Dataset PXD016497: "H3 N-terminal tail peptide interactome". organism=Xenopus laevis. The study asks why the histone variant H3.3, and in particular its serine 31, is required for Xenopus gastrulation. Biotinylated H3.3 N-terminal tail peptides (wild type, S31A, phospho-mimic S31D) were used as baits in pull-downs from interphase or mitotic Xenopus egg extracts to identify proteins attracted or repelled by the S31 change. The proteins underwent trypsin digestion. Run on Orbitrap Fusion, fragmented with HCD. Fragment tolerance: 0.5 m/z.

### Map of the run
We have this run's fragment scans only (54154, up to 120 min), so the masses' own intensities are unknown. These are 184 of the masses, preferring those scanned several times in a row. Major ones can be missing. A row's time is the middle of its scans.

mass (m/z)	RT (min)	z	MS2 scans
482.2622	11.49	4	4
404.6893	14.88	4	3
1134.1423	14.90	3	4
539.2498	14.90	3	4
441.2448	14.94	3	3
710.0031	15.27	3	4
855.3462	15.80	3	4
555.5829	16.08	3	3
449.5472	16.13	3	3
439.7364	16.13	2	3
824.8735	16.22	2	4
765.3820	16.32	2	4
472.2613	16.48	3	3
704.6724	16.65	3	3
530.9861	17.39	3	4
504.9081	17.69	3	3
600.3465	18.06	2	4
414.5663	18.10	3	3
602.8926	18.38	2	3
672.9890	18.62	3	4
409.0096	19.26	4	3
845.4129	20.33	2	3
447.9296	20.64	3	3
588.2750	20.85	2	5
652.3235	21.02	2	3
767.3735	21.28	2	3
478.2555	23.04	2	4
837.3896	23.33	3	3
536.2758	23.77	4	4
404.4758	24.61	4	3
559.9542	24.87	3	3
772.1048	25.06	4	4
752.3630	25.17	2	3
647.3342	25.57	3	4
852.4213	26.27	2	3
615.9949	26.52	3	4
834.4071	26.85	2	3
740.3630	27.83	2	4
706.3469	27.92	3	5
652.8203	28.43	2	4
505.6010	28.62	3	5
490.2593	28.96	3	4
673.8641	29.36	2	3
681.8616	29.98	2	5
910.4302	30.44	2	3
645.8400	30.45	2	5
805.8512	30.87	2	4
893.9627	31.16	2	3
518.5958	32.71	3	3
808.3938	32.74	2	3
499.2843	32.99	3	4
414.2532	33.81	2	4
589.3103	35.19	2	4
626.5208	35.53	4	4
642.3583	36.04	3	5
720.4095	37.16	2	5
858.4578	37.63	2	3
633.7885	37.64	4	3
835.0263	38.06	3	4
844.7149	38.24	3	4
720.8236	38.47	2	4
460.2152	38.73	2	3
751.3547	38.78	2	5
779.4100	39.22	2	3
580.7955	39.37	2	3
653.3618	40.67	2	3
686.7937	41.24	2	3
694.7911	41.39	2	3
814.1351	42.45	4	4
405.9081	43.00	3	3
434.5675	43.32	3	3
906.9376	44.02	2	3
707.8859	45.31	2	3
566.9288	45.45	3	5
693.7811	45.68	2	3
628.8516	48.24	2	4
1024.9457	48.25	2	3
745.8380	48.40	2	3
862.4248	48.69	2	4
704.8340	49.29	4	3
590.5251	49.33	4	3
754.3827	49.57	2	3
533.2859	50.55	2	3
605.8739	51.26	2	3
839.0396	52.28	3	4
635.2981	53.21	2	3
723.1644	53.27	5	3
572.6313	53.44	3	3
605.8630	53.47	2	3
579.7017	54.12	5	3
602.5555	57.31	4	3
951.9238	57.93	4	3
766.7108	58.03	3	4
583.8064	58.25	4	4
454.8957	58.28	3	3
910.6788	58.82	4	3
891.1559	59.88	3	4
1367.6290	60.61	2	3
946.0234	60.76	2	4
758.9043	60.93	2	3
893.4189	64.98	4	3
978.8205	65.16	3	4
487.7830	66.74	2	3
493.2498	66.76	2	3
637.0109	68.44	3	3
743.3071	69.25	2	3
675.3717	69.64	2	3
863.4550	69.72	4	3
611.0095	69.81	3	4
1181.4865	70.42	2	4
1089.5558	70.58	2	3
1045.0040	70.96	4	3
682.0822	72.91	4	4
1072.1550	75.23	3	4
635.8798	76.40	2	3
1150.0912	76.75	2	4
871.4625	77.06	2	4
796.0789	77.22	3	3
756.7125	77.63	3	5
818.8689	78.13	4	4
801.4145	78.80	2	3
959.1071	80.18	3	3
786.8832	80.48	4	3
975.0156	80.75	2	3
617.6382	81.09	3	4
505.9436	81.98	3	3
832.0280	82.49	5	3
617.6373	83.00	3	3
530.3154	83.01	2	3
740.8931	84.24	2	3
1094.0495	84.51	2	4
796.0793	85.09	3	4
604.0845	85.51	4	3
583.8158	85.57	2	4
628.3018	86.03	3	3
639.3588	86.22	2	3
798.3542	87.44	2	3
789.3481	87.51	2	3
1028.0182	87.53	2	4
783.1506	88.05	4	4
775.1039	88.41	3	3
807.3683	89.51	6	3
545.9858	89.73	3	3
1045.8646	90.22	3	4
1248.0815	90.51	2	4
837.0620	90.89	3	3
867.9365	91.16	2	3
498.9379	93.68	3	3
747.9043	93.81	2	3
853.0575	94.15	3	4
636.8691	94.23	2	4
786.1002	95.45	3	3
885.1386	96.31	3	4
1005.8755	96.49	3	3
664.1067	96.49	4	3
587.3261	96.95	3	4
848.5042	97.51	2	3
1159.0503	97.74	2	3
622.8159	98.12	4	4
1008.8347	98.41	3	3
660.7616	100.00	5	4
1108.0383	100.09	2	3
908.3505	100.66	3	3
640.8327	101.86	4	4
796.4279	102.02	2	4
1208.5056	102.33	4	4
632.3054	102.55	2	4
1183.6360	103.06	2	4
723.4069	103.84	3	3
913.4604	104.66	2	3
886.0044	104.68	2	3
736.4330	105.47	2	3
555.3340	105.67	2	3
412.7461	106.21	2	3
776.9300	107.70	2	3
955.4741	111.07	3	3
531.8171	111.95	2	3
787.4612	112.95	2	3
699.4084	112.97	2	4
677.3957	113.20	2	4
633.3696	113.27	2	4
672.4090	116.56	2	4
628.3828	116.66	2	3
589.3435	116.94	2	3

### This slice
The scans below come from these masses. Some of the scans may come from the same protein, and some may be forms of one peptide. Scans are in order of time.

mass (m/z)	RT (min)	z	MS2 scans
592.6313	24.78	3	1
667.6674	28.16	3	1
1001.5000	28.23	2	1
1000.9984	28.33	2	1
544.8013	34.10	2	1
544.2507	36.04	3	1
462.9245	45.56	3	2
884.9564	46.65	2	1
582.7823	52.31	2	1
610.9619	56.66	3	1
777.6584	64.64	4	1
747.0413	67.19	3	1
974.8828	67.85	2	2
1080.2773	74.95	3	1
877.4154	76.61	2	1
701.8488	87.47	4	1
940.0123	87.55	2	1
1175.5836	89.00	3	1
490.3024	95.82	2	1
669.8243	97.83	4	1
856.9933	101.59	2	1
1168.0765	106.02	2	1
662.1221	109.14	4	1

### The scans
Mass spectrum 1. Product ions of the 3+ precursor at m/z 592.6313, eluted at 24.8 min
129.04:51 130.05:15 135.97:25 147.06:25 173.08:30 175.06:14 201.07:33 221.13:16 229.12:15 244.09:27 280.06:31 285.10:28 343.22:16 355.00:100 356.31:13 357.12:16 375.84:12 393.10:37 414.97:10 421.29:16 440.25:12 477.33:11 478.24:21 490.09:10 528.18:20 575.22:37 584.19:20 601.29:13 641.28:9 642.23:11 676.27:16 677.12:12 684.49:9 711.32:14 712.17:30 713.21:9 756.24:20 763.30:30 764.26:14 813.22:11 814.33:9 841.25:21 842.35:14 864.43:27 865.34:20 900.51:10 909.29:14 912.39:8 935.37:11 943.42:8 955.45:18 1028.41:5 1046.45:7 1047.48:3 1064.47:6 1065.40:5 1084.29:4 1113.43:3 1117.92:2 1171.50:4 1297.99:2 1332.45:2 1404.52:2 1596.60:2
Best match: GREPSGQEATSTSDLLK
P(correct): 0.99
Protein: Serine/arginine repetitive matrix protein 1 (srrm1.S, A0A8J1MBL5)
Ions assigned:
129.04 51 y1-H2O
130.05 15 unassigned
135.97 25 unassigned
147.06 25 y1
173.08 30 unassigned
175.06 14 unassigned
201.07 33 unassigned
221.13 16 unassigned
229.12 15 unassigned
244.09 27 unassigned
280.06 31 unassigned
285.10 28 unassigned
343.22 16 b3
355.00 100 unassigned
356.31 13 unassigned
357.12 16 b7 2+
375.84 12 unassigned
393.10 37 unassigned
414.97 10 unassigned
421.29 16 b8 2+
440.25 12 b4
477.33 11 unassigned
478.24 21 unassigned
490.09 10 unassigned
528.18 20 unassigned
575.22 37 y5
584.19 20 b6
601.29 13 b12 2+
641.28 9 unassigned
642.23 11 unassigned
676.27 16 y6
677.12 12 unassigned
684.49 9 unassigned
711.32 14 unassigned
712.17 30 b7
713.21 9 b7 isotope
756.24 20 unassigned
763.30 30 y7
764.26 14 y7 isotope
813.22 11 unassigned
814.33 9 unassigned
841.25 21 b8
842.35 14 b8 isotope
864.43 27 y8
865.34 20 unassigned
900.51 10 unassigned
909.29 14 unassigned
912.39 8 b9
935.37 11 y9
943.42 8 unassigned
955.45 18 unassigned
1028.41 5 unassigned
1046.45 7 y10-H2O
1047.48 3 unassigned
1064.47 6 y10
1065.40 5 unassigned
1084.29 4 unassigned
1113.43 3 unassigned
1117.92 2 unassigned
1171.50 4 unassigned
1297.99 2 unassigned
1332.45 2 unassigned
1404.52 2 unassigned
1596.60 2 unassigned

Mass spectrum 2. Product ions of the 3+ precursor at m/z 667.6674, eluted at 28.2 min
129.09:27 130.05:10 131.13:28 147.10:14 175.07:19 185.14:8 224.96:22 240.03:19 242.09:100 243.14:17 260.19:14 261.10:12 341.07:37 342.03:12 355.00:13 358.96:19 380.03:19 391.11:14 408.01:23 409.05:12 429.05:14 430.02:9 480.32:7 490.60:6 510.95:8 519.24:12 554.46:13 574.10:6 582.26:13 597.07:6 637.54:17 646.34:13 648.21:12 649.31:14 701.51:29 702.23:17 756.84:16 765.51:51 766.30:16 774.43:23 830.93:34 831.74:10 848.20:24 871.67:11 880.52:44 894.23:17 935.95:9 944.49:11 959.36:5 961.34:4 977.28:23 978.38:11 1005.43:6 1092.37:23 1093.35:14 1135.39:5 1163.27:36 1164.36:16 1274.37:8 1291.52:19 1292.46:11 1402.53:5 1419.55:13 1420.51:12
Best match: IQVLQQQADEAEEKSER
P(correct): 0.99
Protein: Uncharacterized protein LOC398952 isoform X2 (tpm3.S, A0A8J1LKM4)
Ions assigned:
129.09 27 unassigned
130.05 10 unassigned
131.13 28 unassigned
147.10 14 unassigned
175.07 19 y1
185.14 8 unassigned
224.96 22 b2-NH3
240.03 19 unassigned
242.09 100 b2
243.14 17 unassigned
260.19 14 y4 2+
261.10 12 unassigned
341.07 37 b3
342.03 12 unassigned
355.00 13 unassigned
358.96 19 unassigned
380.03 19 unassigned
391.11 14 y3
408.01 23 unassigned
409.05 12 unassigned
429.05 14 unassigned
430.02 9 unassigned
480.32 7 y8-H2O 2+
490.60 6 unassigned
510.95 8 unassigned
519.24 12 y4
554.46 13 y14 3+
574.10 6 unassigned
582.26 13 b5 or y10 2+
597.07 6 unassigned
637.54 17 unassigned
646.34 13 y11 2+
648.21 12 y5
649.31 14 unassigned
701.51 29 unassigned
702.23 17 unassigned
756.84 16 unassigned
765.51 51 y13-H2O 2+
766.30 16 unassigned
774.43 23 y13 2+
830.93 34 y14 2+
831.74 10 unassigned
848.20 24 y7
871.67 11 unassigned
880.52 44 y15 2+
894.23 17 unassigned
935.95 9 unassigned
944.49 11 y16 2+
959.36 5 y8-H2O
961.34 4 unassigned
977.28 23 y8
978.38 11 y8 isotope
1005.43 6 unassigned
1092.37 23 y9
1093.35 14 y9 isotope
1135.39 5 b10-H2O
1163.27 36 y10
1164.36 16 y10 isotope
1274.37 8 unassigned
1291.52 19 y11
1292.46 11 y11 isotope
1402.53 5 y12-NH3
1419.55 13 y12
1420.51 12 y12 isotope

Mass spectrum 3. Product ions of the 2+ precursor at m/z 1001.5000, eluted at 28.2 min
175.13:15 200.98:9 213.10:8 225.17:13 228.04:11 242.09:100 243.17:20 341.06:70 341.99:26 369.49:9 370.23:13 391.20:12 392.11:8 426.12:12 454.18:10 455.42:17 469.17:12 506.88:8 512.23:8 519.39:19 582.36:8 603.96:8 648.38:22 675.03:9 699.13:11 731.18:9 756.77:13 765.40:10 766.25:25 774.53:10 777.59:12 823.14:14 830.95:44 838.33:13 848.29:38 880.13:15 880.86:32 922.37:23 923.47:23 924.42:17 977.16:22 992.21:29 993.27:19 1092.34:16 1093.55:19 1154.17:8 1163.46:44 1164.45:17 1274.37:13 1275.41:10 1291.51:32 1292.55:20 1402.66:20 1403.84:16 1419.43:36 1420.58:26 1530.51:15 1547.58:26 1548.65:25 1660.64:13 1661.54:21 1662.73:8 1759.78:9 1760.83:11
Best match: IQVLQQQADEAEEKSER with an M+1 precursor
P(correct): 0.99
Protein: Uncharacterized protein LOC398952 isoform X2 (tpm3.S, A0A8J1LKM4)
Ions assigned:
175.13 15 y1
200.98 9 unassigned
213.10 8 unassigned
225.17 13 b2-NH3
228.04 11 unassigned
242.09 100 b2
243.17 20 unassigned
341.06 70 b3
341.99 26 unassigned
369.49 9 unassigned
370.23 13 unassigned
391.20 12 y3
392.11 8 unassigned
426.12 12 a4
454.18 10 b4
455.42 17 unassigned
469.17 12 unassigned
506.88 8 unassigned
512.23 8 unassigned
519.39 19 y4
582.36 8 b5
603.96 8 unassigned
648.38 22 y5
675.03 9 unassigned
699.13 11 unassigned
731.18 9 unassigned
756.77 13 unassigned
765.40 10 unassigned
766.25 25 unassigned
774.53 10 y13 2+
777.59 12 unassigned
823.14 14 unassigned
830.95 44 y14 2+
838.33 13 b7
848.29 38 y7
880.13 15 unassigned
880.86 32 y15 2+
922.37 23 unassigned
923.47 23 unassigned
924.42 17 unassigned
977.16 22 y8
992.21 29 precursor-H2O 2+
993.27 19 unassigned
1092.34 16 y9
1093.55 19 unassigned
1154.17 8 unassigned
1163.46 44 y10
1164.45 17 y10 isotope
1274.37 13 y11-NH3
1275.41 10 y11-NH3 isotope
1291.51 32 y11
1292.55 20 y11 isotope
1402.66 20 unassigned
1403.84 16 unassigned
1419.43 36 y12
1420.58 26 y12 isotope
1530.51 15 y13-NH3
1547.58 26 y13
1548.65 25 y13 isotope
1660.64 13 y14
1661.54 21 unassigned
1662.73 8 unassigned
1759.78 9 y15
1760.83 11 y15 isotope

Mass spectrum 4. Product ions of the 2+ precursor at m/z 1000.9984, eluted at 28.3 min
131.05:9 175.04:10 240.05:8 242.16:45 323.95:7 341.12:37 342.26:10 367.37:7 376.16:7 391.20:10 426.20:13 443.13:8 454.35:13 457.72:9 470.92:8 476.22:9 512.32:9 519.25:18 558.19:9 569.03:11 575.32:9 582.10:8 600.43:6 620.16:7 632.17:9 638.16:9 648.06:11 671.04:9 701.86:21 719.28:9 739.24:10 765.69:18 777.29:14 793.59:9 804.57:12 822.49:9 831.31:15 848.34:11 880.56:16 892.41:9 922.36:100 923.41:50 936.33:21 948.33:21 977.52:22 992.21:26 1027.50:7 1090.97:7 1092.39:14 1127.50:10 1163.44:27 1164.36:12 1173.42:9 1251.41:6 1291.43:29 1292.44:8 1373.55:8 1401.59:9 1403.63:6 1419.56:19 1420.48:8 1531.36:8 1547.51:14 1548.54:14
The same neutral mass as scan 2, at another charge and at about the same time. Recurring here: that scan's y4, y7, y8, y9, y10, y11, y12 and y15 2+.
Best match: IQVLQQQADEAEEKSER
P(correct): 0.99
Protein: Uncharacterized protein LOC398952 isoform X2 (tpm3.S, A0A8J1LKM4)
Ions assigned:
131.05 9 unassigned
175.04 10 y1
240.05 8 unassigned
242.16 45 b2
323.95 7 unassigned
341.12 37 b3
342.26 10 unassigned
367.37 7 unassigned
376.16 7 unassigned
391.20 10 y3
426.20 13 a4
443.13 8 unassigned
454.35 13 b4
457.72 9 unassigned
470.92 8 unassigned
476.22 9 unassigned
512.32 9 unassigned
519.25 18 y4
558.19 9 unassigned
569.03 11 unassigned
575.32 9 unassigned
582.10 8 unassigned
600.43 6 unassigned
620.16 7 unassigned
632.17 9 unassigned
638.16 9 unassigned
648.06 11 unassigned
671.04 9 unassigned
701.86 21 unassigned
719.28 9 unassigned
739.24 10 unassigned
765.69 18 unassigned
777.29 14 y6
793.59 9 unassigned
804.57 12 unassigned
822.49 9 unassigned
831.31 15 y7-NH3 or y14 2+
848.34 11 y7
880.56 16 y15 2+
892.41 9 b8-NH3
922.36 100 unassigned
923.41 50 unassigned
936.33 21 unassigned
948.33 21 unassigned
977.52 22 y8
992.21 26 precursor-H2O 2+
1027.50 7 unassigned
1090.97 7 unassigned
1092.39 14 y9
1127.50 10 unassigned
1163.44 27 y10
1164.36 12 y10 isotope
1173.42 9 unassigned
1251.41 6 unassigned
1291.43 29 y11
1292.44 8 y11 isotope
1373.55 8 unassigned
1401.59 9 y12-H2O
1403.63 6 unassigned
1419.56 19 y12
1420.48 8 y12 isotope
1531.36 8 unassigned
1547.51 14 y13
1548.54 14 y13 isotope

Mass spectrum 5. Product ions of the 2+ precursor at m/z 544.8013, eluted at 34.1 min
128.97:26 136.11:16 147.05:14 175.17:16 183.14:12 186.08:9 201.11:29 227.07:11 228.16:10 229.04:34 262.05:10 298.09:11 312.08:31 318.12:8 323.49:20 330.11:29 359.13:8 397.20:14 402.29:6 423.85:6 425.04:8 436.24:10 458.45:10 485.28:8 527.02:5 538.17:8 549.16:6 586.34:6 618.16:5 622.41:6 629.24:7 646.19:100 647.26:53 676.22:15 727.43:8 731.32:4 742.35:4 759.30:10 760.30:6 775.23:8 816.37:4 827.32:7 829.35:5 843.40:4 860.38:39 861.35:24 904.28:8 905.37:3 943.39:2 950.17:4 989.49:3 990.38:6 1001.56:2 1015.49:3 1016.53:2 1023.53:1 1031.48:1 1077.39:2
Best match: VETLPISSSR
P(correct): 0.99
Protein: Elongator complex protein 4 (elp4, Q5XG58)
Ions assigned:
128.97 26 unassigned
136.11 16 unassigned
147.05 14 unassigned
175.17 16 y1
183.14 12 unassigned
186.08 9 unassigned
201.11 29 a2
227.07 11 unassigned
228.16 10 unassigned
229.04 34 b2
262.05 10 y2
298.09 11 unassigned
312.08 31 b3-H2O
318.12 8 unassigned
323.49 20 unassigned
330.11 29 b3
359.13 8 unassigned
397.20 14 unassigned
402.29 6 unassigned
423.85 6 unassigned
425.04 8 b4-H2O
436.24 10 y4
458.45 10 unassigned
485.28 8 unassigned
527.02 5 unassigned
538.17 8 unassigned
549.16 6 y5
586.34 6 unassigned
618.16 5 unassigned
622.41 6 unassigned
629.24 7 y6-NH3
646.19 100 y6
647.26 53 y6 isotope
676.22 15 unassigned
727.43 8 unassigned
731.32 4 unassigned
742.35 4 y7-NH3
759.30 10 y7
760.30 6 y7 isotope
775.23 8 unassigned
816.37 4 unassigned
827.32 7 b8
829.35 5 unassigned
843.40 4 y8-NH3
860.38 39 y8
861.35 24 y8 isotope
904.28 8 unassigned
905.37 3 unassigned
943.39 2 unassigned
950.17 4 unassigned
989.49 3 y9
990.38 6 unassigned
1001.56 2 unassigned
1015.49 3 unassigned
1016.53 2 unassigned
1023.53 1 unassigned
1031.48 1 unassigned
1077.39 2 unassigned

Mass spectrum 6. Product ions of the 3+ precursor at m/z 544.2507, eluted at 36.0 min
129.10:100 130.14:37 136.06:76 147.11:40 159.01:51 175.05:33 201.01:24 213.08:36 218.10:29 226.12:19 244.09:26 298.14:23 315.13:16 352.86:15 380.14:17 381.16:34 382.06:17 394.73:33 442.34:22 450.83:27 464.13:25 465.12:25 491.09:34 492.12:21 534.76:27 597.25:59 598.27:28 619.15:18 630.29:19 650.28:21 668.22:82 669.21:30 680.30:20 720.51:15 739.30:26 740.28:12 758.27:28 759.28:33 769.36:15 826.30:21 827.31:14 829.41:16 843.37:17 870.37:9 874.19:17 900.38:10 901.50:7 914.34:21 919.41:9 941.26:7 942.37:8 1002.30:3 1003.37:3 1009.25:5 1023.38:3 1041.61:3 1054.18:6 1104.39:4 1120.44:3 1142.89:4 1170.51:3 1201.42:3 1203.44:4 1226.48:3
Best match: WKPDYDSAASEYAK
P(correct): 0.99
Protein: Gamma-soluble NSF attachment protein (napg.L, Q2VPG7)
Ions assigned:
129.10 100 y1-H2O
130.14 37 unassigned
136.06 76 immonium Y
147.11 40 y1
159.01 51 immonium W
175.05 33 unassigned
201.01 24 y2-NH3
213.08 36 unassigned
218.10 29 y2
226.12 19 unassigned
244.09 26 unassigned
298.14 23 b2-NH3
315.13 16 b2
352.86 15 unassigned
380.14 17 unassigned
381.16 34 y3
382.06 17 unassigned
394.73 33 unassigned
442.34 22 unassigned
450.83 27 unassigned
464.13 25 unassigned
465.12 25 unassigned
491.09 34 unassigned
492.12 21 unassigned
534.76 27 unassigned
597.25 59 y5
598.27 28 y5 isotope
619.15 18 unassigned
630.29 19 unassigned
650.28 21 unassigned
668.22 82 y6
669.21 30 y6 isotope
680.30 20 unassigned
720.51 15 unassigned
739.30 26 y7
740.28 12 y7 isotope
758.27 28 unassigned
759.28 33 unassigned
769.36 15 unassigned
826.30 21 y8
827.31 14 y8 isotope
829.41 16 unassigned
843.37 17 unassigned
870.37 9 unassigned
874.19 17 unassigned
900.38 10 unassigned
901.50 7 unassigned
914.34 21 unassigned
919.41 9 unassigned
941.26 7 y9
942.37 8 unassigned
1002.30 3 unassigned
1003.37 3 unassigned
1009.25 5 unassigned
1023.38 3 unassigned
1041.61 3 unassigned
1054.18 6 unassigned
1104.39 4 unassigned
1120.44 3 unassigned
1142.89 4 unassigned
1170.51 3 unassigned
1201.42 3 y11-H2O
1203.44 4 unassigned
1226.48 3 unassigned

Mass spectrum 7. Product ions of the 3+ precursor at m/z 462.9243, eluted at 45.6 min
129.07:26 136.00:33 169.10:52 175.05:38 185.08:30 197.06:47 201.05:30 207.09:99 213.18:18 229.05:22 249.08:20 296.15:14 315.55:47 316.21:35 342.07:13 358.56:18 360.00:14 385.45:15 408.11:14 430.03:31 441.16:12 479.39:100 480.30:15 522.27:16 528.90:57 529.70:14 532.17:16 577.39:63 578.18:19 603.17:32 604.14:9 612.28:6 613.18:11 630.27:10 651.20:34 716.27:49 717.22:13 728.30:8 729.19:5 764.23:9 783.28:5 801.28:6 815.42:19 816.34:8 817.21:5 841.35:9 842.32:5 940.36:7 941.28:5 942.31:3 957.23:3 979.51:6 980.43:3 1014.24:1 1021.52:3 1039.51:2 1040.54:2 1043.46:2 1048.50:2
Best match: QATELQSKAVPSK
P(correct): 0.55
Other possibilities: ETLDLVLANKDR, 0.15
Different peptides fit this precursor.
Protein: FERM and PDZ domain-containing protein 4 (frmpd4.S, A0A8J1MG99), if the peptide is right
Ions assigned, assuming the first:
129.07 26 y1-H2O
136.00 33 unassigned
169.10 52 unassigned
175.05 38 unassigned
185.08 30 unassigned
197.06 47 unassigned
201.05 30 unassigned
207.09 99 unassigned
213.18 18 unassigned
229.05 22 unassigned
249.08 20 unassigned
296.15 14 unassigned
315.55 47 y6 2+
316.21 35 unassigned
342.07 13 unassigned
358.56 18 y7 2+
360.00 14 unassigned
385.45 15 unassigned
408.11 14 unassigned
430.03 31 y4 or b4
441.16 12 unassigned
479.39 100 y9 2+ or b9 2+
480.30 15 unassigned
522.27 16 unassigned
528.90 57 b10 2+
529.70 14 unassigned
532.17 16 unassigned
577.39 63 b11 2+
578.18 19 unassigned
603.17 32 unassigned
604.14 9 unassigned
612.28 6 unassigned
613.18 11 unassigned
630.27 10 y12 2+
651.20 34 unassigned
716.27 49 y7
717.22 13 y7 isotope
728.30 8 unassigned
729.19 5 unassigned
764.23 9 unassigned
783.28 5 unassigned
801.28 6 unassigned
815.42 19 unassigned
816.34 8 unassigned
817.21 5 unassigned
841.35 9 unassigned
842.32 5 unassigned
940.36 7 unassigned
941.28 5 unassigned
942.31 3 unassigned
957.23 3 unassigned
979.51 6 unassigned
980.43 3 unassigned
1014.24 1 unassigned
1021.52 3 unassigned
1039.51 2 unassigned
1040.54 2 unassigned
1043.46 2 unassigned
1048.50 2 unassigned

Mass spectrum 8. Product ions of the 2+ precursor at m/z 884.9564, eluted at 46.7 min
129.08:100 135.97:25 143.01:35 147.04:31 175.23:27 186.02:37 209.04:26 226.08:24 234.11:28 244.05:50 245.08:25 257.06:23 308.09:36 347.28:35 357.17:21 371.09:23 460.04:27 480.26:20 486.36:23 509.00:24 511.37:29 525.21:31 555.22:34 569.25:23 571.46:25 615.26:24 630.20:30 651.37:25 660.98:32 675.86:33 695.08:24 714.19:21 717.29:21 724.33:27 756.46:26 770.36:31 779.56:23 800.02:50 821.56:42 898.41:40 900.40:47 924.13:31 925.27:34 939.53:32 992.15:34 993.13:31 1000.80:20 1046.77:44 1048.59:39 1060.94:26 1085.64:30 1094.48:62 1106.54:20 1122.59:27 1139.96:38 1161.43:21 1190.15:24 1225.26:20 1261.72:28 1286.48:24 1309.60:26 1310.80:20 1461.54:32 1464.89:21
Best match: LGHAETDEQLQSIISK
P(correct): 0.99
Protein: LOC100037132 protein (ecpas.L, A2RV60)
Ions assigned:
129.08 100 y1-H2O
135.97 25 unassigned
143.01 35 a2
147.04 31 y1
175.23 27 unassigned
186.02 37 unassigned
209.04 26 unassigned
226.08 24 unassigned
234.11 28 y2
244.05 50 unassigned
245.08 25 unassigned
257.06 23 unassigned
308.09 36 b3
347.28 35 y3
357.17 21 unassigned
371.09 23 unassigned
460.04 27 y4
480.26 20 a5
486.36 23 unassigned
509.00 24 unassigned
511.37 29 unassigned
525.21 31 unassigned
555.22 34 unassigned
569.25 23 unassigned
571.46 25 unassigned
615.26 24 unassigned
630.20 30 unassigned
651.37 25 unassigned
660.98 32 unassigned
675.86 33 unassigned
695.08 24 unassigned
714.19 21 unassigned
717.29 21 unassigned
724.33 27 b7
756.46 26 unassigned
770.36 31 unassigned
779.56 23 unassigned
800.02 50 y14 2+
821.56 42 unassigned
898.41 40 unassigned
900.40 47 unassigned
924.13 31 unassigned
925.27 34 unassigned
939.53 32 unassigned
992.15 34 unassigned
993.13 31 unassigned
1000.80 20 unassigned
1046.77 44 unassigned
1048.59 39 unassigned
1060.94 26 unassigned
1085.64 30 unassigned
1094.48 62 b10
1106.54 20 unassigned
1122.59 27 unassigned
1139.96 38 unassigned
1161.43 21 unassigned
1190.15 24 unassigned
1225.26 20 unassigned
1261.72 28 y11
1286.48 24 unassigned
1309.60 26 b12
1310.80 20 b12 isotope
1461.54 32 y13
1464.89 21 unassigned

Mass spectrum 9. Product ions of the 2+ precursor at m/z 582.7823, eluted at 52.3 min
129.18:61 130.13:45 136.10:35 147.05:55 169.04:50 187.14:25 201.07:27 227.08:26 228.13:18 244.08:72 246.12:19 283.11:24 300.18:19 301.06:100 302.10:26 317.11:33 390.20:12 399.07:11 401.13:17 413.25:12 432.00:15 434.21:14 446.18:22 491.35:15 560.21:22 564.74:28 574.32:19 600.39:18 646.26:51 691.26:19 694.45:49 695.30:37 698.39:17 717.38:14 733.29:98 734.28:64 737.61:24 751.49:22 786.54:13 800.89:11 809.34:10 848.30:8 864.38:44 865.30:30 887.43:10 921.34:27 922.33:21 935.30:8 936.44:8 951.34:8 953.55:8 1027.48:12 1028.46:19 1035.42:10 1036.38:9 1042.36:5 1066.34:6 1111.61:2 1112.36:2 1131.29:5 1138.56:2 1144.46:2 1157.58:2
Best match: [Acetyl]-SGGGMSSIEAVK
P(correct): 0.99
Protein: Uncharacterized protein LOC398952 isoform X2 (tpm3.S, A0A8J1LKM4)
Ions assigned:
129.18 61 unassigned
130.13 45 unassigned
136.10 35 unassigned
147.05 55 y1
169.04 50 b2-H2O
187.14 25 b2
201.07 27 unassigned
227.08 26 unassigned
228.13 18 unassigned
244.08 72 b3
246.12 19 y2
283.11 24 b4-H2O
300.18 19 y3-NH3
301.06 100 b4
302.10 26 unassigned
317.11 33 y3
390.20 12 unassigned
399.07 11 unassigned
401.13 17 unassigned
413.25 12 unassigned
432.00 15 b5
434.21 14 unassigned
446.18 22 y4
491.35 15 unassigned
560.21 22 unassigned
564.74 28 unassigned
574.32 19 unassigned
600.39 18 unassigned
646.26 51 y6
691.26 19 a8
694.45 49 unassigned
695.30 37 unassigned
698.39 17 unassigned
717.38 14 unassigned
733.29 98 y7
734.28 64 unassigned
737.61 24 unassigned
751.49 22 unassigned
786.54 13 unassigned
800.89 11 unassigned
809.34 10 unassigned
848.30 8 b9
864.38 44 y8
865.30 30 y8 isotope
887.43 10 unassigned
921.34 27 y9
922.33 21 unassigned
935.30 8 unassigned
936.44 8 unassigned
951.34 8 unassigned
953.55 8 unassigned
1027.48 12 unassigned
1028.46 19 unassigned
1035.42 10 y11
1036.38 9 unassigned
1042.36 5 unassigned
1066.34 6 unassigned
1111.61 2 unassigned
1112.36 2 unassigned
1131.29 5 unassigned
1138.56 2 unassigned
1144.46 2 unassigned
1157.58 2 unassigned

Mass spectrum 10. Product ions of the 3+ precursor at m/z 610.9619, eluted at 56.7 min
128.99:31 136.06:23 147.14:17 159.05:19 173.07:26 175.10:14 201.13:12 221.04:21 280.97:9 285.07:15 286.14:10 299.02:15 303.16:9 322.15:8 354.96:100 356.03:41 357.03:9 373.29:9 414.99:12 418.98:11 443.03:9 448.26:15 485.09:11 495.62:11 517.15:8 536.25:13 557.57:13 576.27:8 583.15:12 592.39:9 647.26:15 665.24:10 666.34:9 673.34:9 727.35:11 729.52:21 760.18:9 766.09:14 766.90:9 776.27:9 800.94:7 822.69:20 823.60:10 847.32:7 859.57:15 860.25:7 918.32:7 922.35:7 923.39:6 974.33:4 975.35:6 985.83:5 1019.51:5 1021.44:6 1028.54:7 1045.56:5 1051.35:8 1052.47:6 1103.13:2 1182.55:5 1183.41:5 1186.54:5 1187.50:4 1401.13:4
Best match: LSVWYMEKEEPTYR
P(correct): 0.99
Protein: LOC100037132 protein (ecpas.L, A2RV60)
Ions assigned:
128.99 31 unassigned
136.06 23 immonium Y
147.14 17 unassigned
159.05 19 immonium W
173.07 26 a2
175.10 14 y1
201.13 12 b2
221.04 21 unassigned
280.97 9 unassigned
285.07 15 unassigned
286.14 10 unassigned
299.02 15 unassigned
303.16 9 unassigned
322.15 8 unassigned
354.96 100 unassigned
356.03 41 unassigned
357.03 9 unassigned
373.29 9 unassigned
414.99 12 unassigned
418.98 11 unassigned
443.03 9 unassigned
448.26 15 unassigned
485.09 11 unassigned
495.62 11 unassigned
517.15 8 y8-H2O 2+
536.25 13 y4
557.57 13 unassigned
576.27 8 unassigned
583.15 12 unassigned
592.39 9 unassigned
647.26 15 y5-H2O
665.24 10 y5
666.34 9 unassigned
673.34 9 y10 2+
727.35 11 unassigned
729.52 21 unassigned
760.18 9 unassigned
766.09 14 unassigned
766.90 9 unassigned
776.27 9 y6-H2O
800.94 7 unassigned
822.69 20 unassigned
823.60 10 unassigned
847.32 7 unassigned
859.57 15 y13 2+
860.25 7 unassigned
918.32 7 unassigned
922.35 7 y7
923.39 6 unassigned
974.33 4 unassigned
975.35 6 unassigned
985.83 5 unassigned
1019.51 5 b8-H2O
1021.44 6 unassigned
1028.54 7 unassigned
1045.56 5 unassigned
1051.35 8 y8
1052.47 6 y8 isotope
1103.13 2 unassigned
1182.55 5 y9
1183.41 5 unassigned
1186.54 5 unassigned
1187.50 4 unassigned
1401.13 4 unassigned

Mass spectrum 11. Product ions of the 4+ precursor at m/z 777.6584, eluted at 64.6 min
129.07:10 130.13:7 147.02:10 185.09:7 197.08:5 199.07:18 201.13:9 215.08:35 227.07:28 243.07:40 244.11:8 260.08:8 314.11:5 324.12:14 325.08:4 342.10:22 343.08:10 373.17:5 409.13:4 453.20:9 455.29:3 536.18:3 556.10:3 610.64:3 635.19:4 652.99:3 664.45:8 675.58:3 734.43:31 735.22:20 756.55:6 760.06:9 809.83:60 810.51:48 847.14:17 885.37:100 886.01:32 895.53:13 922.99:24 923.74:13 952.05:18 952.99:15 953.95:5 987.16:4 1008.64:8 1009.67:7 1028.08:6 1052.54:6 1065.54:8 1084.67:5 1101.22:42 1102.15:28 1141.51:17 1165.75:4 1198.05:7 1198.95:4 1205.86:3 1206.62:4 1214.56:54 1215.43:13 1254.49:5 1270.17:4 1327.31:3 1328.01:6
Best match: EIVIPEPEPSIKGREPSGQEATSTSDLLK
P(correct): 0.90
Protein: Serine/arginine repetitive matrix protein 1 (srrm1.S, A0A8J1MBL5)
Ions assigned:
129.07 10 y1-H2O
130.13 7 unassigned
147.02 10 y1
185.09 7 unassigned
197.08 5 unassigned
199.07 18 unassigned
201.13 9 unassigned
215.08 35 a2
227.07 28 unassigned
243.07 40 b2
244.11 8 unassigned
260.08 8 y2
314.11 5 a3
324.12 14 b3-H2O
325.08 4 unassigned
342.10 22 b3
343.08 10 unassigned
373.17 5 y3
409.13 4 unassigned
453.20 9 unassigned
455.29 3 b4
536.18 3 unassigned
556.10 3 unassigned
610.64 3 unassigned
635.19 4 unassigned
652.99 3 unassigned
664.45 8 unassigned
675.58 3 unassigned
734.43 31 y21 3+
735.22 20 unassigned
756.55 6 unassigned
760.06 9 unassigned
809.83 60 y23 3+
810.51 48 unassigned
847.14 17 unassigned
885.37 100 y25 3+
886.01 32 unassigned
895.53 13 unassigned
922.99 24 y26 3+
923.74 13 unassigned
952.05 18 unassigned
952.99 15 unassigned
953.95 5 unassigned
987.16 4 unassigned
1008.64 8 unassigned
1009.67 7 unassigned
1028.08 6 unassigned
1052.54 6 y20 2+
1065.54 8 unassigned
1084.67 5 unassigned
1101.22 42 y21 2+
1102.15 28 unassigned
1141.51 17 unassigned
1165.75 4 y22 2+
1198.05 7 unassigned
1198.95 4 unassigned
1205.86 3 unassigned
1206.62 4 unassigned
1214.56 54 y23 2+
1215.43 13 unassigned
1254.49 5 unassigned
1270.17 4 unassigned
1327.31 3 y25 2+
1328.01 6 unassigned

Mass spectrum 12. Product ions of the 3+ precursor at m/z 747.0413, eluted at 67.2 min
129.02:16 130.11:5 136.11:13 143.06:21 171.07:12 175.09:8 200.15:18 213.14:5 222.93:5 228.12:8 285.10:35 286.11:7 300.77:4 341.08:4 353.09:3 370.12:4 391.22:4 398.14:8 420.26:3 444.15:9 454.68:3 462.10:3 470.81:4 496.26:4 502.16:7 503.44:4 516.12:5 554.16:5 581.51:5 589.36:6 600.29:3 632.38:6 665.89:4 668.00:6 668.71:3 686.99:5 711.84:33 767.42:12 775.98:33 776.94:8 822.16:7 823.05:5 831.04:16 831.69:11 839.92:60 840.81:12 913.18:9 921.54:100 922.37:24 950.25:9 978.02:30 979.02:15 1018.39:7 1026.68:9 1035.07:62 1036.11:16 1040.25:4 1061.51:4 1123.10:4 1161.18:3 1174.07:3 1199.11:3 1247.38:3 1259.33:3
Best match: AVNLYQQSASVFENEDRLR
P(correct): 0.99
Protein: Gamma-soluble NSF attachment protein (napg.L, Q2VPG7)
Ions assigned:
129.02 16 unassigned
130.11 5 unassigned
136.11 13 immonium Y
143.06 21 a2 or b3 2+
171.07 12 b2
175.09 8 y1
200.15 18 unassigned
213.14 5 unassigned
222.93 5 unassigned
228.12 8 unassigned
285.10 35 b3
286.11 7 unassigned
300.77 4 unassigned
341.08 4 unassigned
353.09 3 unassigned
370.12 4 unassigned
391.22 4 unassigned
398.14 8 b4
420.26 3 unassigned
444.15 9 y3
454.68 3 unassigned
462.10 3 unassigned
470.81 4 unassigned
496.26 4 unassigned
502.16 7 unassigned
503.44 4 unassigned
516.12 5 unassigned
554.16 5 unassigned
581.51 5 unassigned
589.36 6 y9 2+
600.29 3 unassigned
632.38 6 unassigned
665.89 4 unassigned
668.00 6 unassigned
668.71 3 unassigned
686.99 5 unassigned
711.84 33 y12 2+
767.42 12 b14-H2O 2+ or y13-NH3 2+
775.98 33 y13 2+
776.94 8 unassigned
822.16 7 unassigned
823.05 5 unassigned
831.04 16 y14-H2O 2+
831.69 11 b15-H2O 2+ or y14-NH3 2+
839.92 60 y14 2+
840.81 12 unassigned
913.18 9 unassigned
921.54 100 y15 2+
922.37 24 unassigned
950.25 9 unassigned
978.02 30 y16 2+
979.02 15 unassigned
1018.39 7 unassigned
1026.68 9 unassigned
1035.07 62 y17 2+
1036.11 16 unassigned
1040.25 4 unassigned
1061.51 4 y8-NH3
1123.10 4 unassigned
1161.18 3 unassigned
1174.07 3 unassigned
1199.11 3 unassigned
1247.38 3 unassigned
1259.33 3 unassigned

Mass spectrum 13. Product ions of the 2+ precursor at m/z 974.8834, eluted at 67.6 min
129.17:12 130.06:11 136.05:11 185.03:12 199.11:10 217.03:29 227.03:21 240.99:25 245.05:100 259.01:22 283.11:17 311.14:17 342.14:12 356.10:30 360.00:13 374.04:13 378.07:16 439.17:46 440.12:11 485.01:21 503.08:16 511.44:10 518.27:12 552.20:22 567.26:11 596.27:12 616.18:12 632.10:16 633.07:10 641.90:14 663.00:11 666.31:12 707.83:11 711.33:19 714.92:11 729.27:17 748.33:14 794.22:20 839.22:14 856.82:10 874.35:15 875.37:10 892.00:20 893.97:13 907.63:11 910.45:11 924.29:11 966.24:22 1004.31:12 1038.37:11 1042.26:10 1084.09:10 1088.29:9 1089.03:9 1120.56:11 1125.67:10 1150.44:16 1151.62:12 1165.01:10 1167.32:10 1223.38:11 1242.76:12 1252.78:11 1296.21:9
Best match: unassigned

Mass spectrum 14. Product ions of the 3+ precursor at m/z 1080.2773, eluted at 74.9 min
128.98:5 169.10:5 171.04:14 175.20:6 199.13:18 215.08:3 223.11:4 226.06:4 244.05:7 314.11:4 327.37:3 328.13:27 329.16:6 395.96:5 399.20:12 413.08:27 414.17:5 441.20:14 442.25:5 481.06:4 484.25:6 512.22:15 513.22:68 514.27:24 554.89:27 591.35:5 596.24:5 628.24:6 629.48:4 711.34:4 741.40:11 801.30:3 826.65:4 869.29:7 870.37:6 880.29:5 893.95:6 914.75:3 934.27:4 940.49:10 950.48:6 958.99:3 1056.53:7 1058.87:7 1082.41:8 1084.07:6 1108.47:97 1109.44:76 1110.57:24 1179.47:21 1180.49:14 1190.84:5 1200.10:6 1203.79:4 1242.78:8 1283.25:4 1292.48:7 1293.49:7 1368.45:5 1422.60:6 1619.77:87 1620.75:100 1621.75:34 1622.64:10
Best match: unknown

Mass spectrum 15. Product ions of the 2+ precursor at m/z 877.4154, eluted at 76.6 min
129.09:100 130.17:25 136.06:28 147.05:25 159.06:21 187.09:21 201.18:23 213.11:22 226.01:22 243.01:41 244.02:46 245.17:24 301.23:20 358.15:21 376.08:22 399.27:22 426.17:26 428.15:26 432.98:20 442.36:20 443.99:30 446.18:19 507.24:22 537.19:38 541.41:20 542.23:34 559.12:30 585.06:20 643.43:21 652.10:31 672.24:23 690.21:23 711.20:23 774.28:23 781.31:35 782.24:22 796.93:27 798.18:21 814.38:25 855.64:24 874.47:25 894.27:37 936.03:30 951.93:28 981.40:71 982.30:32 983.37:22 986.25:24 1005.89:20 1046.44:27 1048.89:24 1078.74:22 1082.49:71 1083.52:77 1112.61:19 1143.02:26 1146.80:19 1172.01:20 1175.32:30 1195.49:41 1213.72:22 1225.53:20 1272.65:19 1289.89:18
Best match: [Acetyl]-AENSDITSLEDSFRK
P(correct): 0.99
Protein: Tubulin polymerization-promoting protein family member 3 (tppp3, Q2VPM9)
Ions assigned:
129.09 100 y1-H2O
130.17 25 unassigned
136.06 28 unassigned
147.05 25 y1
159.06 21 unassigned
187.09 21 unassigned
201.18 23 unassigned
213.11 22 unassigned
226.01 22 unassigned
243.01 41 b2
244.02 46 unassigned
245.17 24 unassigned
301.23 20 unassigned
358.15 21 unassigned
376.08 22 unassigned
399.27 22 unassigned
426.17 26 unassigned
428.15 26 unassigned
432.98 20 unassigned
442.36 20 unassigned
443.99 30 b4
446.18 19 unassigned
507.24 22 unassigned
537.19 38 y4
541.41 20 unassigned
542.23 34 y9 2+
559.12 30 b5
585.06 20 unassigned
643.43 21 unassigned
652.10 31 y5
672.24 23 b6
690.21 23 unassigned
711.20 23 unassigned
774.28 23 unassigned
781.31 35 y6
782.24 22 y6 isotope
796.93 27 unassigned
798.18 21 unassigned
814.38 25 unassigned
855.64 24 unassigned
874.47 25 unassigned
894.27 37 y7
936.03 30 unassigned
951.93 28 unassigned
981.40 71 y8
982.30 32 y8 isotope
983.37 22 unassigned
986.25 24 unassigned
1005.89 20 unassigned
1046.44 27 unassigned
1048.89 24 unassigned
1078.74 22 unassigned
1082.49 71 y9
1083.52 77 unassigned
1112.61 19 unassigned
1143.02 26 unassigned
1146.80 19 unassigned
1172.01 20 unassigned
1175.32 30 unassigned
1195.49 41 y10
1213.72 22 unassigned
1225.53 20 unassigned
1272.65 19 unassigned
1289.89 18 unassigned

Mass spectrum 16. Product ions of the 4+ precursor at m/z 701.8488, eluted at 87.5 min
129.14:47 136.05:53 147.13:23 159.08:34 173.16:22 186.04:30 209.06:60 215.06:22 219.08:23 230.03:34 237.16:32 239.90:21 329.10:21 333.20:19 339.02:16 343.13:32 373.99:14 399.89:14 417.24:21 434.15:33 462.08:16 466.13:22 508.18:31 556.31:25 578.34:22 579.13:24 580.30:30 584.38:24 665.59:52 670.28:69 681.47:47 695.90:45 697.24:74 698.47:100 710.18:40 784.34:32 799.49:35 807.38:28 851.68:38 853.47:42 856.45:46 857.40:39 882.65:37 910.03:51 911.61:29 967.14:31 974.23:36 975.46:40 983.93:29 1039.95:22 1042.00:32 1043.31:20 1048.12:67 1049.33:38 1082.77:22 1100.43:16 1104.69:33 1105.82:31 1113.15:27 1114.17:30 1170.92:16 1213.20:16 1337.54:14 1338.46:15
Best match: HVDNIMFENHTIADRFLDFWRK
P(correct): 0.99
Protein: Nuclear protein localization protein 4 homolog (nploc4.S, Q7SZT9)
Ions assigned:
129.14 47 y1-H2O
136.05 53 unassigned
147.13 23 y1
159.08 34 immonium W
173.16 22 unassigned
186.04 30 unassigned
209.06 60 a2
215.06 22 unassigned
219.08 23 b2-H2O
230.03 34 unassigned
237.16 32 b2
239.90 21 unassigned
329.10 21 unassigned
333.20 19 unassigned
339.02 16 unassigned
343.13 32 unassigned
373.99 14 unassigned
399.89 14 unassigned
417.24 21 unassigned
434.15 33 unassigned
462.08 16 unassigned
466.13 22 b4
508.18 31 unassigned
556.31 25 unassigned
578.34 22 unassigned
579.13 24 b5
580.30 30 unassigned
584.38 24 y8 2+
665.59 52 unassigned
670.28 69 b11 2+
681.47 47 unassigned
695.90 45 unassigned
697.24 74 unassigned
698.47 100 unassigned
710.18 40 b6
784.34 32 y12 2+
799.49 35 unassigned
807.38 28 unassigned
851.68 38 unassigned
853.47 42 unassigned
856.45 46 unassigned
857.40 39 unassigned
882.65 37 unassigned
910.03 51 y14 2+
911.61 29 unassigned
967.14 31 unassigned
974.23 36 unassigned
975.46 40 unassigned
983.93 29 unassigned
1039.95 22 unassigned
1042.00 32 unassigned
1043.31 20 unassigned
1048.12 67 y16 2+
1049.33 38 unassigned
1082.77 22 unassigned
1100.43 16 b9
1104.69 33 unassigned
1105.82 31 unassigned
1113.15 27 unassigned
1114.17 30 unassigned
1170.92 16 unassigned
1213.20 16 unassigned
1337.54 14 unassigned
1338.46 15 b11

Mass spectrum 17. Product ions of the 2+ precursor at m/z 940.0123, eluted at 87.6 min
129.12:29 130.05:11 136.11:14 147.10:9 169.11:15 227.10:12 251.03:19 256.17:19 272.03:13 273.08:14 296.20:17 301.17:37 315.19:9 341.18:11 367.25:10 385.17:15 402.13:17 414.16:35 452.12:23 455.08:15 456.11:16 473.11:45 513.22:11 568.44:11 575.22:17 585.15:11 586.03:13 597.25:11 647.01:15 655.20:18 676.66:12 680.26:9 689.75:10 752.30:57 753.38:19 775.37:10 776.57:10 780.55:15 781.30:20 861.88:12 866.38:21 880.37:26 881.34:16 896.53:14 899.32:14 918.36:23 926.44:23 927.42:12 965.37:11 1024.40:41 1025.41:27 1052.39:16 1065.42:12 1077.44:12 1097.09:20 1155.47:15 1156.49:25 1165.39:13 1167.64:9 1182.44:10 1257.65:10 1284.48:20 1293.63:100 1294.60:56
Best match: NSAEAIPVVAGDIEVPVAK
P(correct): 0.99
Protein: Ig-like domain-containing protein (XELAEV_18036021mg, A0A974CGT6)
Ions assigned:
129.12 29 y1-H2O
130.05 11 unassigned
136.11 14 unassigned
147.10 9 y1
169.11 15 unassigned
227.10 12 unassigned
251.03 19 unassigned
256.17 19 unassigned
272.03 13 unassigned
273.08 14 b3
296.20 17 unassigned
301.17 37 unassigned
315.19 9 unassigned
341.18 11 unassigned
367.25 10 unassigned
385.17 15 b4-NH3
402.13 17 b4
414.16 35 y4
452.12 23 unassigned
455.08 15 b5-H2O
456.11 16 b5-NH3
473.11 45 b5
513.22 11 y5
568.44 11 unassigned
575.22 17 unassigned
585.15 11 unassigned
586.03 13 b6
597.25 11 unassigned
647.01 15 unassigned
655.20 18 a7
676.66 12 unassigned
680.26 9 unassigned
689.75 10 unassigned
752.30 57 unassigned
753.38 19 unassigned
775.37 10 unassigned
776.57 10 unassigned
780.55 15 unassigned
781.30 20 unassigned
861.88 12 unassigned
866.38 21 unassigned
880.37 26 unassigned
881.34 16 unassigned
896.53 14 unassigned
899.32 14 unassigned
918.36 23 unassigned
926.44 23 unassigned
927.42 12 unassigned
965.37 11 unassigned
1024.40 41 unassigned
1025.41 27 unassigned
1052.39 16 unassigned
1065.42 12 unassigned
1077.44 12 unassigned
1097.09 20 unassigned
1155.47 15 unassigned
1156.49 25 unassigned
1165.39 13 unassigned
1167.64 9 unassigned
1182.44 10 unassigned
1257.65 10 unassigned
1284.48 20 unassigned
1293.63 100 y13
1294.60 56 y13 isotope

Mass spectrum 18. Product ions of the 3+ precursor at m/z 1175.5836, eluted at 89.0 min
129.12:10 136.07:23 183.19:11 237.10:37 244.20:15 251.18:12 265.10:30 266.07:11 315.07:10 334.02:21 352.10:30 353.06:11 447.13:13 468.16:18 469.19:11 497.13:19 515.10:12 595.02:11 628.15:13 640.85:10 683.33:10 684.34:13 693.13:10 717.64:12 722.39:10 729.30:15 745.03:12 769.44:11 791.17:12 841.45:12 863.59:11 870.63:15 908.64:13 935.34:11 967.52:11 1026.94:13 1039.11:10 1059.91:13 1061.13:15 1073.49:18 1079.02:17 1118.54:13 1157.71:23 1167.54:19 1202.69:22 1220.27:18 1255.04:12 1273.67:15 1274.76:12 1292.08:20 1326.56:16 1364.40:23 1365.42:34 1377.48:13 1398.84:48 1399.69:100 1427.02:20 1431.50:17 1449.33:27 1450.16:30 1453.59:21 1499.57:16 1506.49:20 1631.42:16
Best match: no reliable match

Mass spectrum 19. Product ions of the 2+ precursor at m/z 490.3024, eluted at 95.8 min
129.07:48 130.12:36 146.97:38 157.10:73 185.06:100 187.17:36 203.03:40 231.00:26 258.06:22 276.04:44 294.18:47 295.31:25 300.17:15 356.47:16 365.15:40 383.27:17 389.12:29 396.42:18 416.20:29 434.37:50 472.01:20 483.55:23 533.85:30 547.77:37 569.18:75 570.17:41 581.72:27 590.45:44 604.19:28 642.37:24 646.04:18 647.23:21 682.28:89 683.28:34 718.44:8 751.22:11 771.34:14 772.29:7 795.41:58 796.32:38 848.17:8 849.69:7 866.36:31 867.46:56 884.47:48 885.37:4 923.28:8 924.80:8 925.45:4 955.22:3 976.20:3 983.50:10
Best match: IALLGFAFK
P(correct): 0.99
Protein: UDP-glucose 6-dehydrogenase (ugdh.S, Q56R95)
Ions assigned:
129.07 48 y1-H2O
130.12 36 unassigned
146.97 38 y1
157.10 73 a2
185.06 100 b2
187.17 36 unassigned
203.03 40 unassigned
231.00 26 unassigned
258.06 22 unassigned
276.04 44 y2-H2O
294.18 47 y2
295.31 25 unassigned
300.17 15 unassigned
356.47 16 unassigned
365.15 40 y3
383.27 17 a4
389.12 29 unassigned
396.42 18 unassigned
416.20 29 unassigned
434.37 50 unassigned
472.01 20 unassigned
483.55 23 unassigned
533.85 30 unassigned
547.77 37 unassigned
569.18 75 y5
570.17 41 unassigned
581.72 27 unassigned
590.45 44 unassigned
604.19 28 unassigned
642.37 24 unassigned
646.04 18 unassigned
647.23 21 unassigned
682.28 89 y6
683.28 34 y6 isotope
718.44 8 unassigned
751.22 11 unassigned
771.34 14 unassigned
772.29 7 unassigned
795.41 58 y7
796.32 38 y7 isotope
848.17 8 unassigned
849.69 7 unassigned
866.36 31 y8
867.46 56 unassigned
884.47 48 unassigned
885.37 4 unassigned
923.28 8 unassigned
924.80 8 unassigned
925.45 4 unassigned
955.22 3 unassigned
976.20 3 unassigned
983.50 10 unassigned

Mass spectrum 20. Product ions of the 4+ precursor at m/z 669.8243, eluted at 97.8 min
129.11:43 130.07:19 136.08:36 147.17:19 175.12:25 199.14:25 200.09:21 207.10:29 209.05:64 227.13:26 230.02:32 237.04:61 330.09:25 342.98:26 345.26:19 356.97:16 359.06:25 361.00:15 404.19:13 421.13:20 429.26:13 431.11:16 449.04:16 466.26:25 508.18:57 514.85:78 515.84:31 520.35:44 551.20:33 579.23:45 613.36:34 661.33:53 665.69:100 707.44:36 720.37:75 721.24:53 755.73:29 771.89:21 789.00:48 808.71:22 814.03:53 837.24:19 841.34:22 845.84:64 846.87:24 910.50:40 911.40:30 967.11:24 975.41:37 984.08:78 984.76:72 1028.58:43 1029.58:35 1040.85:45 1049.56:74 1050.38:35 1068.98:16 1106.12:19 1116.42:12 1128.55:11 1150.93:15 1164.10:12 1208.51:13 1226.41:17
Relative to scan 16, the neutral mass is about 128.10 Da lighter. Recurring here: scan 16's b2, b4 and b5. Shifted by that mass, divided by the ion's charge: that scan's y12 2+ to 720.37 (y11 2+ here), y14 2+ to 845.84 (y13 2+ here), y16 2+ to 984.08 (y15 2+ here).
Best match: HVDNIMFENHTIADRFLDFWR
P(correct): 0.99
Protein: Nuclear protein localization protein 4 homolog (nploc4.S, Q7SZT9)
Ions assigned:
129.11 43 unassigned
130.07 19 unassigned
136.08 36 unassigned
147.17 19 unassigned
175.12 25 y1
199.14 25 unassigned
200.09 21 unassigned
207.10 29 unassigned
209.05 64 a2
227.13 26 unassigned
230.02 32 unassigned
237.04 61 b2
330.09 25 unassigned
342.98 26 unassigned
345.26 19 unassigned
356.97 16 unassigned
359.06 25 unassigned
361.00 15 y2
404.19 13 unassigned
421.13 20 unassigned
429.26 13 b7 2+
431.11 16 unassigned
449.04 16 b4-NH3
466.26 25 b4
508.18 57 y3
514.85 78 unassigned
515.84 31 unassigned
520.35 44 unassigned
551.20 33 unassigned
579.23 45 b5
613.36 34 y9 2+
661.33 53 unassigned
665.69 100 unassigned
707.44 36 unassigned
720.37 75 y11 2+
721.24 53 unassigned
755.73 29 unassigned
771.89 21 unassigned
789.00 48 y12 2+
808.71 22 unassigned
814.03 53 y19 3+
837.24 19 unassigned
841.34 22 unassigned
845.84 64 y13 2+
846.87 24 unassigned
910.50 40 y14 2+
911.40 30 unassigned
967.11 24 unassigned
975.41 37 unassigned
984.08 78 y15 2+
984.76 72 unassigned
1028.58 43 unassigned
1029.58 35 unassigned
1040.85 45 unassigned
1049.56 74 y16 2+
1050.38 35 unassigned
1068.98 16 unassigned
1106.12 19 y17 2+
1116.42 12 unassigned
1128.55 11 unassigned
1150.93 15 unassigned
1164.10 12 unassigned
1208.51 13 y9-NH3
1226.41 17 unassigned

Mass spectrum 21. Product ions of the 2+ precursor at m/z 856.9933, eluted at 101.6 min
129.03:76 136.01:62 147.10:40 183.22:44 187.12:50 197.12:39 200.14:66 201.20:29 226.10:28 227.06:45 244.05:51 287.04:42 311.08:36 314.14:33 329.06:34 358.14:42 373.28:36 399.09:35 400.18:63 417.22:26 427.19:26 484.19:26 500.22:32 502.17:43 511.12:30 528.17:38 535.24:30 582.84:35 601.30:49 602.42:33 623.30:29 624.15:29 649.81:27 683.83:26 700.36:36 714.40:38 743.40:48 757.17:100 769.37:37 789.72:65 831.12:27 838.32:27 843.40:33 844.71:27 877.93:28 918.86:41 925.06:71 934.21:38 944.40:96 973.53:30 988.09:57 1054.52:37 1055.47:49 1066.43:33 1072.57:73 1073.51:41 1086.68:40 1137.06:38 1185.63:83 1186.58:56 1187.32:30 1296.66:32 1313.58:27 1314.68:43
Best match: ITNAQLQTELVEILK
P(correct): 0.99
Protein: Cullin-5 (cul5.S, A0A8J0UMA4)
Ions assigned:
129.03 76 y1-H2O
136.01 62 unassigned
147.10 40 y1
183.22 44 unassigned
187.12 50 a2
197.12 39 unassigned
200.14 66 unassigned
201.20 29 unassigned
226.10 28 unassigned
227.06 45 unassigned
244.05 51 unassigned
287.04 42 unassigned
311.08 36 b3-H2O
314.14 33 unassigned
329.06 34 b3
358.14 42 unassigned
373.28 36 y3
399.09 35 unassigned
400.18 63 b4
417.22 26 unassigned
427.19 26 unassigned
484.19 26 y4-H2O
500.22 32 unassigned
502.17 43 y4
511.12 30 b5-NH3
528.17 38 b5
535.24 30 unassigned
582.84 35 unassigned
601.30 49 y5
602.42 33 unassigned
623.30 29 b6-H2O
624.15 29 b6-NH3
649.81 27 unassigned
683.83 26 y12-H2O 2+
700.36 36 unassigned
714.40 38 y6
743.40 48 unassigned
757.17 100 unassigned
769.37 37 b7
789.72 65 unassigned
831.12 27 unassigned
838.32 27 unassigned
843.40 33 y7
844.71 27 unassigned
877.93 28 unassigned
918.86 41 unassigned
925.06 71 unassigned
934.21 38 unassigned
944.40 96 y8
973.53 30 unassigned
988.09 57 unassigned
1054.52 37 unassigned
1055.47 49 unassigned
1066.43 33 unassigned
1072.57 73 y9
1073.51 41 y9 isotope
1086.68 40 unassigned
1137.06 38 unassigned
1185.63 83 y10
1186.58 56 y10 isotope
1187.32 30 unassigned
1296.66 32 unassigned
1313.58 27 y11
1314.68 43 unassigned

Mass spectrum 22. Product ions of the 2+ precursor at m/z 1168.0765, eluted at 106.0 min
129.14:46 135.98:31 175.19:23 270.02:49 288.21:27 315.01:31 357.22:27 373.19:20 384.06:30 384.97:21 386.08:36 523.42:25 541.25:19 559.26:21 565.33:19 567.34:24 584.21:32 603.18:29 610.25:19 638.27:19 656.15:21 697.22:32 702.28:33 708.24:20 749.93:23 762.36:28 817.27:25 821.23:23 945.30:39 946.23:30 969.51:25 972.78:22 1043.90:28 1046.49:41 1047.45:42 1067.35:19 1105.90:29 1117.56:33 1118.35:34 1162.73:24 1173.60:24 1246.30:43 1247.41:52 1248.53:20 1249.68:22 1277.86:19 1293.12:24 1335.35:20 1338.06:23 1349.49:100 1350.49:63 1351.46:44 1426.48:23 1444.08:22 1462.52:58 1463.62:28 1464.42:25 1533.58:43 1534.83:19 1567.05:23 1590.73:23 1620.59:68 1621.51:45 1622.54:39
Best match: ISSINSISALCEATGADVEEVAR
P(correct): 0.99
Protein: UDP-glucose 6-dehydrogenase (ugdh.S, Q56R95)
Ions assigned:
129.14 46 unassigned
135.98 31 unassigned
175.19 23 y1
270.02 49 b3-H2O
288.21 27 b3
315.01 31 unassigned
357.22 27 unassigned
373.19 20 a4
384.06 30 unassigned
384.97 21 unassigned
386.08 36 unassigned
523.42 25 unassigned
541.25 19 unassigned
559.26 21 y11 2+
565.33 19 unassigned
567.34 24 unassigned
584.21 32 b6-H2O
603.18 29 y5
610.25 19 unassigned
638.27 19 unassigned
656.15 21 unassigned
697.22 32 b7-H2O
702.28 33 y6
708.24 20 unassigned
749.93 23 unassigned
762.36 28 unassigned
817.27 25 y7
821.23 23 unassigned
945.30 39 y9
946.23 30 y9 isotope
969.51 25 b10-NH3
972.78 22 unassigned
1043.90 28 unassigned
1046.49 41 y10
1047.45 42 unassigned
1067.35 19 unassigned
1105.90 29 unassigned
1117.56 33 y11
1118.35 34 unassigned
1162.73 24 unassigned
1173.60 24 unassigned
1246.30 43 y12
1247.41 52 unassigned
1248.53 20 unassigned
1249.68 22 unassigned
1277.86 19 unassigned
1293.12 24 unassigned
1335.35 20 unassigned
1338.06 23 unassigned
1349.49 100 y13
1350.49 63 y13 isotope
1351.46 44 unassigned
1426.48 23 unassigned
1444.08 22 unassigned
1462.52 58 y14
1463.62 28 y14 isotope
1464.42 25 unassigned
1533.58 43 y15
1534.83 19 unassigned
1567.05 23 unassigned
1590.73 23 unassigned
1620.59 68 y16
1621.51 45 y16 isotope
1622.54 39 unassigned

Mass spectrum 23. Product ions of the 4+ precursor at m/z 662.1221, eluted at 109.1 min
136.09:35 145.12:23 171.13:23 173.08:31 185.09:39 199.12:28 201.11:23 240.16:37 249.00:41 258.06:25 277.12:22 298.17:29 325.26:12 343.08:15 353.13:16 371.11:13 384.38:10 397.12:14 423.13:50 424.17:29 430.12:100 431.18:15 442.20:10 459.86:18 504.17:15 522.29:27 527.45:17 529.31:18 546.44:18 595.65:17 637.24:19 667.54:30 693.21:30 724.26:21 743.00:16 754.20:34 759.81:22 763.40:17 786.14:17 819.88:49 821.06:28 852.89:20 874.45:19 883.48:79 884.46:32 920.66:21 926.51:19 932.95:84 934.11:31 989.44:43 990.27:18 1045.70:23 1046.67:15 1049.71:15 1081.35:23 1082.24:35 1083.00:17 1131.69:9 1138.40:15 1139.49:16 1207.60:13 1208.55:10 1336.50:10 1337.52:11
Best match: LGSLIALLVEEGQDWKQVHVPSVK
P(correct): 0.99
Protein: Dihydrolipoamide acetyltransferase component of pyruvate dehydrogenase complex (pdhx.L, Q68FJ5)
Ions assigned:
136.09 35 unassigned
145.12 23 unassigned
171.13 23 b2
173.08 31 unassigned
185.09 39 unassigned
199.12 28 unassigned
201.11 23 unassigned
240.16 37 b3-H2O
249.00 41 unassigned
258.06 25 b3
277.12 22 unassigned
298.17 29 unassigned
325.26 12 unassigned
343.08 15 unassigned
353.13 16 b4-H2O
371.11 13 b4
384.38 10 unassigned
397.12 14 unassigned
423.13 50 unassigned
424.17 29 unassigned
430.12 100 y4
431.18 15 y4 isotope
442.20 10 unassigned
459.86 18 unassigned
504.17 15 unassigned
522.29 27 unassigned
527.45 17 unassigned
529.31 18 y5
546.44 18 y14 3+
595.65 17 unassigned
637.24 19 unassigned
667.54 30 unassigned
693.21 30 unassigned
724.26 21 unassigned
743.00 16 unassigned
754.20 34 y13 2+
759.81 22 unassigned
763.40 17 b8-H2O
786.14 17 unassigned
819.88 49 unassigned
821.06 28 unassigned
852.89 20 unassigned
874.45 19 y15-H2O 2+
883.48 79 y15 2+
884.46 32 unassigned
920.66 21 unassigned
926.51 19 unassigned
932.95 84 y16 2+
934.11 31 unassigned
989.44 43 y17 2+
990.27 18 unassigned
1045.70 23 unassigned
1046.67 15 unassigned
1049.71 15 unassigned
1081.35 23 y19 2+
1082.24 35 unassigned
1083.00 17 unassigned
1131.69 9 unassigned
1138.40 15 y20 2+ or b11
1139.49 16 unassigned
1207.60 13 y10
1208.55 10 y10 isotope
1336.50 10 unassigned
1337.52 11 unassigned

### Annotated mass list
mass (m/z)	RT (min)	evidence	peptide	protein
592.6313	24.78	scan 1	GREPSGQEATSTSDLLK	srrm1.S
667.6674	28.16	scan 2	IQVLQQQADEAEEKSER	tpm3.S
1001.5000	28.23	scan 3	IQVLQQQADEAEEKSER with an M+1 precursor	tpm3.S
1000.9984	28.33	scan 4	IQVLQQQADEAEEKSER	tpm3.S
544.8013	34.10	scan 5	VETLPISSSR	elp4
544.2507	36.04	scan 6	WKPDYDSAASEYAK	napg.L
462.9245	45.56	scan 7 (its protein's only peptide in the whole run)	QATELQSKAVPSK (uncertain)	frmpd4.S, if the peptide is right (rests on one peptide)
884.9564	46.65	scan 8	LGHAETDEQLQSIISK	ecpas.L
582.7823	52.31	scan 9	[Acetyl]-SGGGMSSIEAVK	tpm3.S
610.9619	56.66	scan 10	LSVWYMEKEEPTYR	ecpas.L
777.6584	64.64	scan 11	EIVIPEPEPSIKGREPSGQEATSTSDLLK	srrm1.S
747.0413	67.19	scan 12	AVNLYQQSASVFENEDRLR	napg.L
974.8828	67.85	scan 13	no label	-
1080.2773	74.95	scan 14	no label	-
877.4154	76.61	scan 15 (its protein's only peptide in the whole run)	[Acetyl]-AENSDITSLEDSFRK	tppp3 (rests on one peptide)
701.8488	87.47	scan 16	HVDNIMFENHTIADRFLDFWRK	nploc4.S
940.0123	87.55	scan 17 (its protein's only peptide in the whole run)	NSAEAIPVVAGDIEVPVAK	Ig-like domain-containing protein (A0A974CGT6) (rests on one peptide)
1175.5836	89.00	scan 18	no label	-
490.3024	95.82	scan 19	IALLGFAFK	ugdh.S
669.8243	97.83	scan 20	HVDNIMFENHTIADRFLDFWR	nploc4.S
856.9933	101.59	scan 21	ITNAQLQTELVEILK	cul5.S
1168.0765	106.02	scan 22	ISSINSISALCEATGADVEEVAR	ugdh.S
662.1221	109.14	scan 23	LGSLIALLVEEGQDWKQVHVPSVK	pdhx.L

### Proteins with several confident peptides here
- Scans 1 and 11: 2 peptides of Serine/arginine repetitive matrix protein 1 (srrm1.S, A0A8J1MBL5). These scans cover residues 213-241 of its 886 residues.
- Scans 2, 3, 4 and 9: 2 peptides of Uncharacterized protein LOC398952 isoform X2 (tpm3.S, A0A8J1LKM4). These scans cover residues 2-13 and 16-32 of its 271 residues.
- Scans 6 and 12: 2 peptides of Gamma-soluble NSF attachment protein (napg.L, Q2VPG7). These scans cover residues 27-40 and 133-151 of its 314 residues.
- Scans 8 and 10: 2 peptides of LOC100037132 protein (ecpas.L, A2RV60). These scans cover residues 25-40 and 1446-1459 of its 1851 residues.
- Scans 16 and 20: 2 peptides of Nuclear protein localization protein 4 homolog (nploc4.S, Q7SZT9). These scans cover residues 224-245 of its 610 residues.
- Scans 19 and 22: 2 peptides of UDP-glucose 6-dehydrogenase (ugdh.S, Q56R95). These scans cover residues 231-253 and 331-339 of its 494 residues.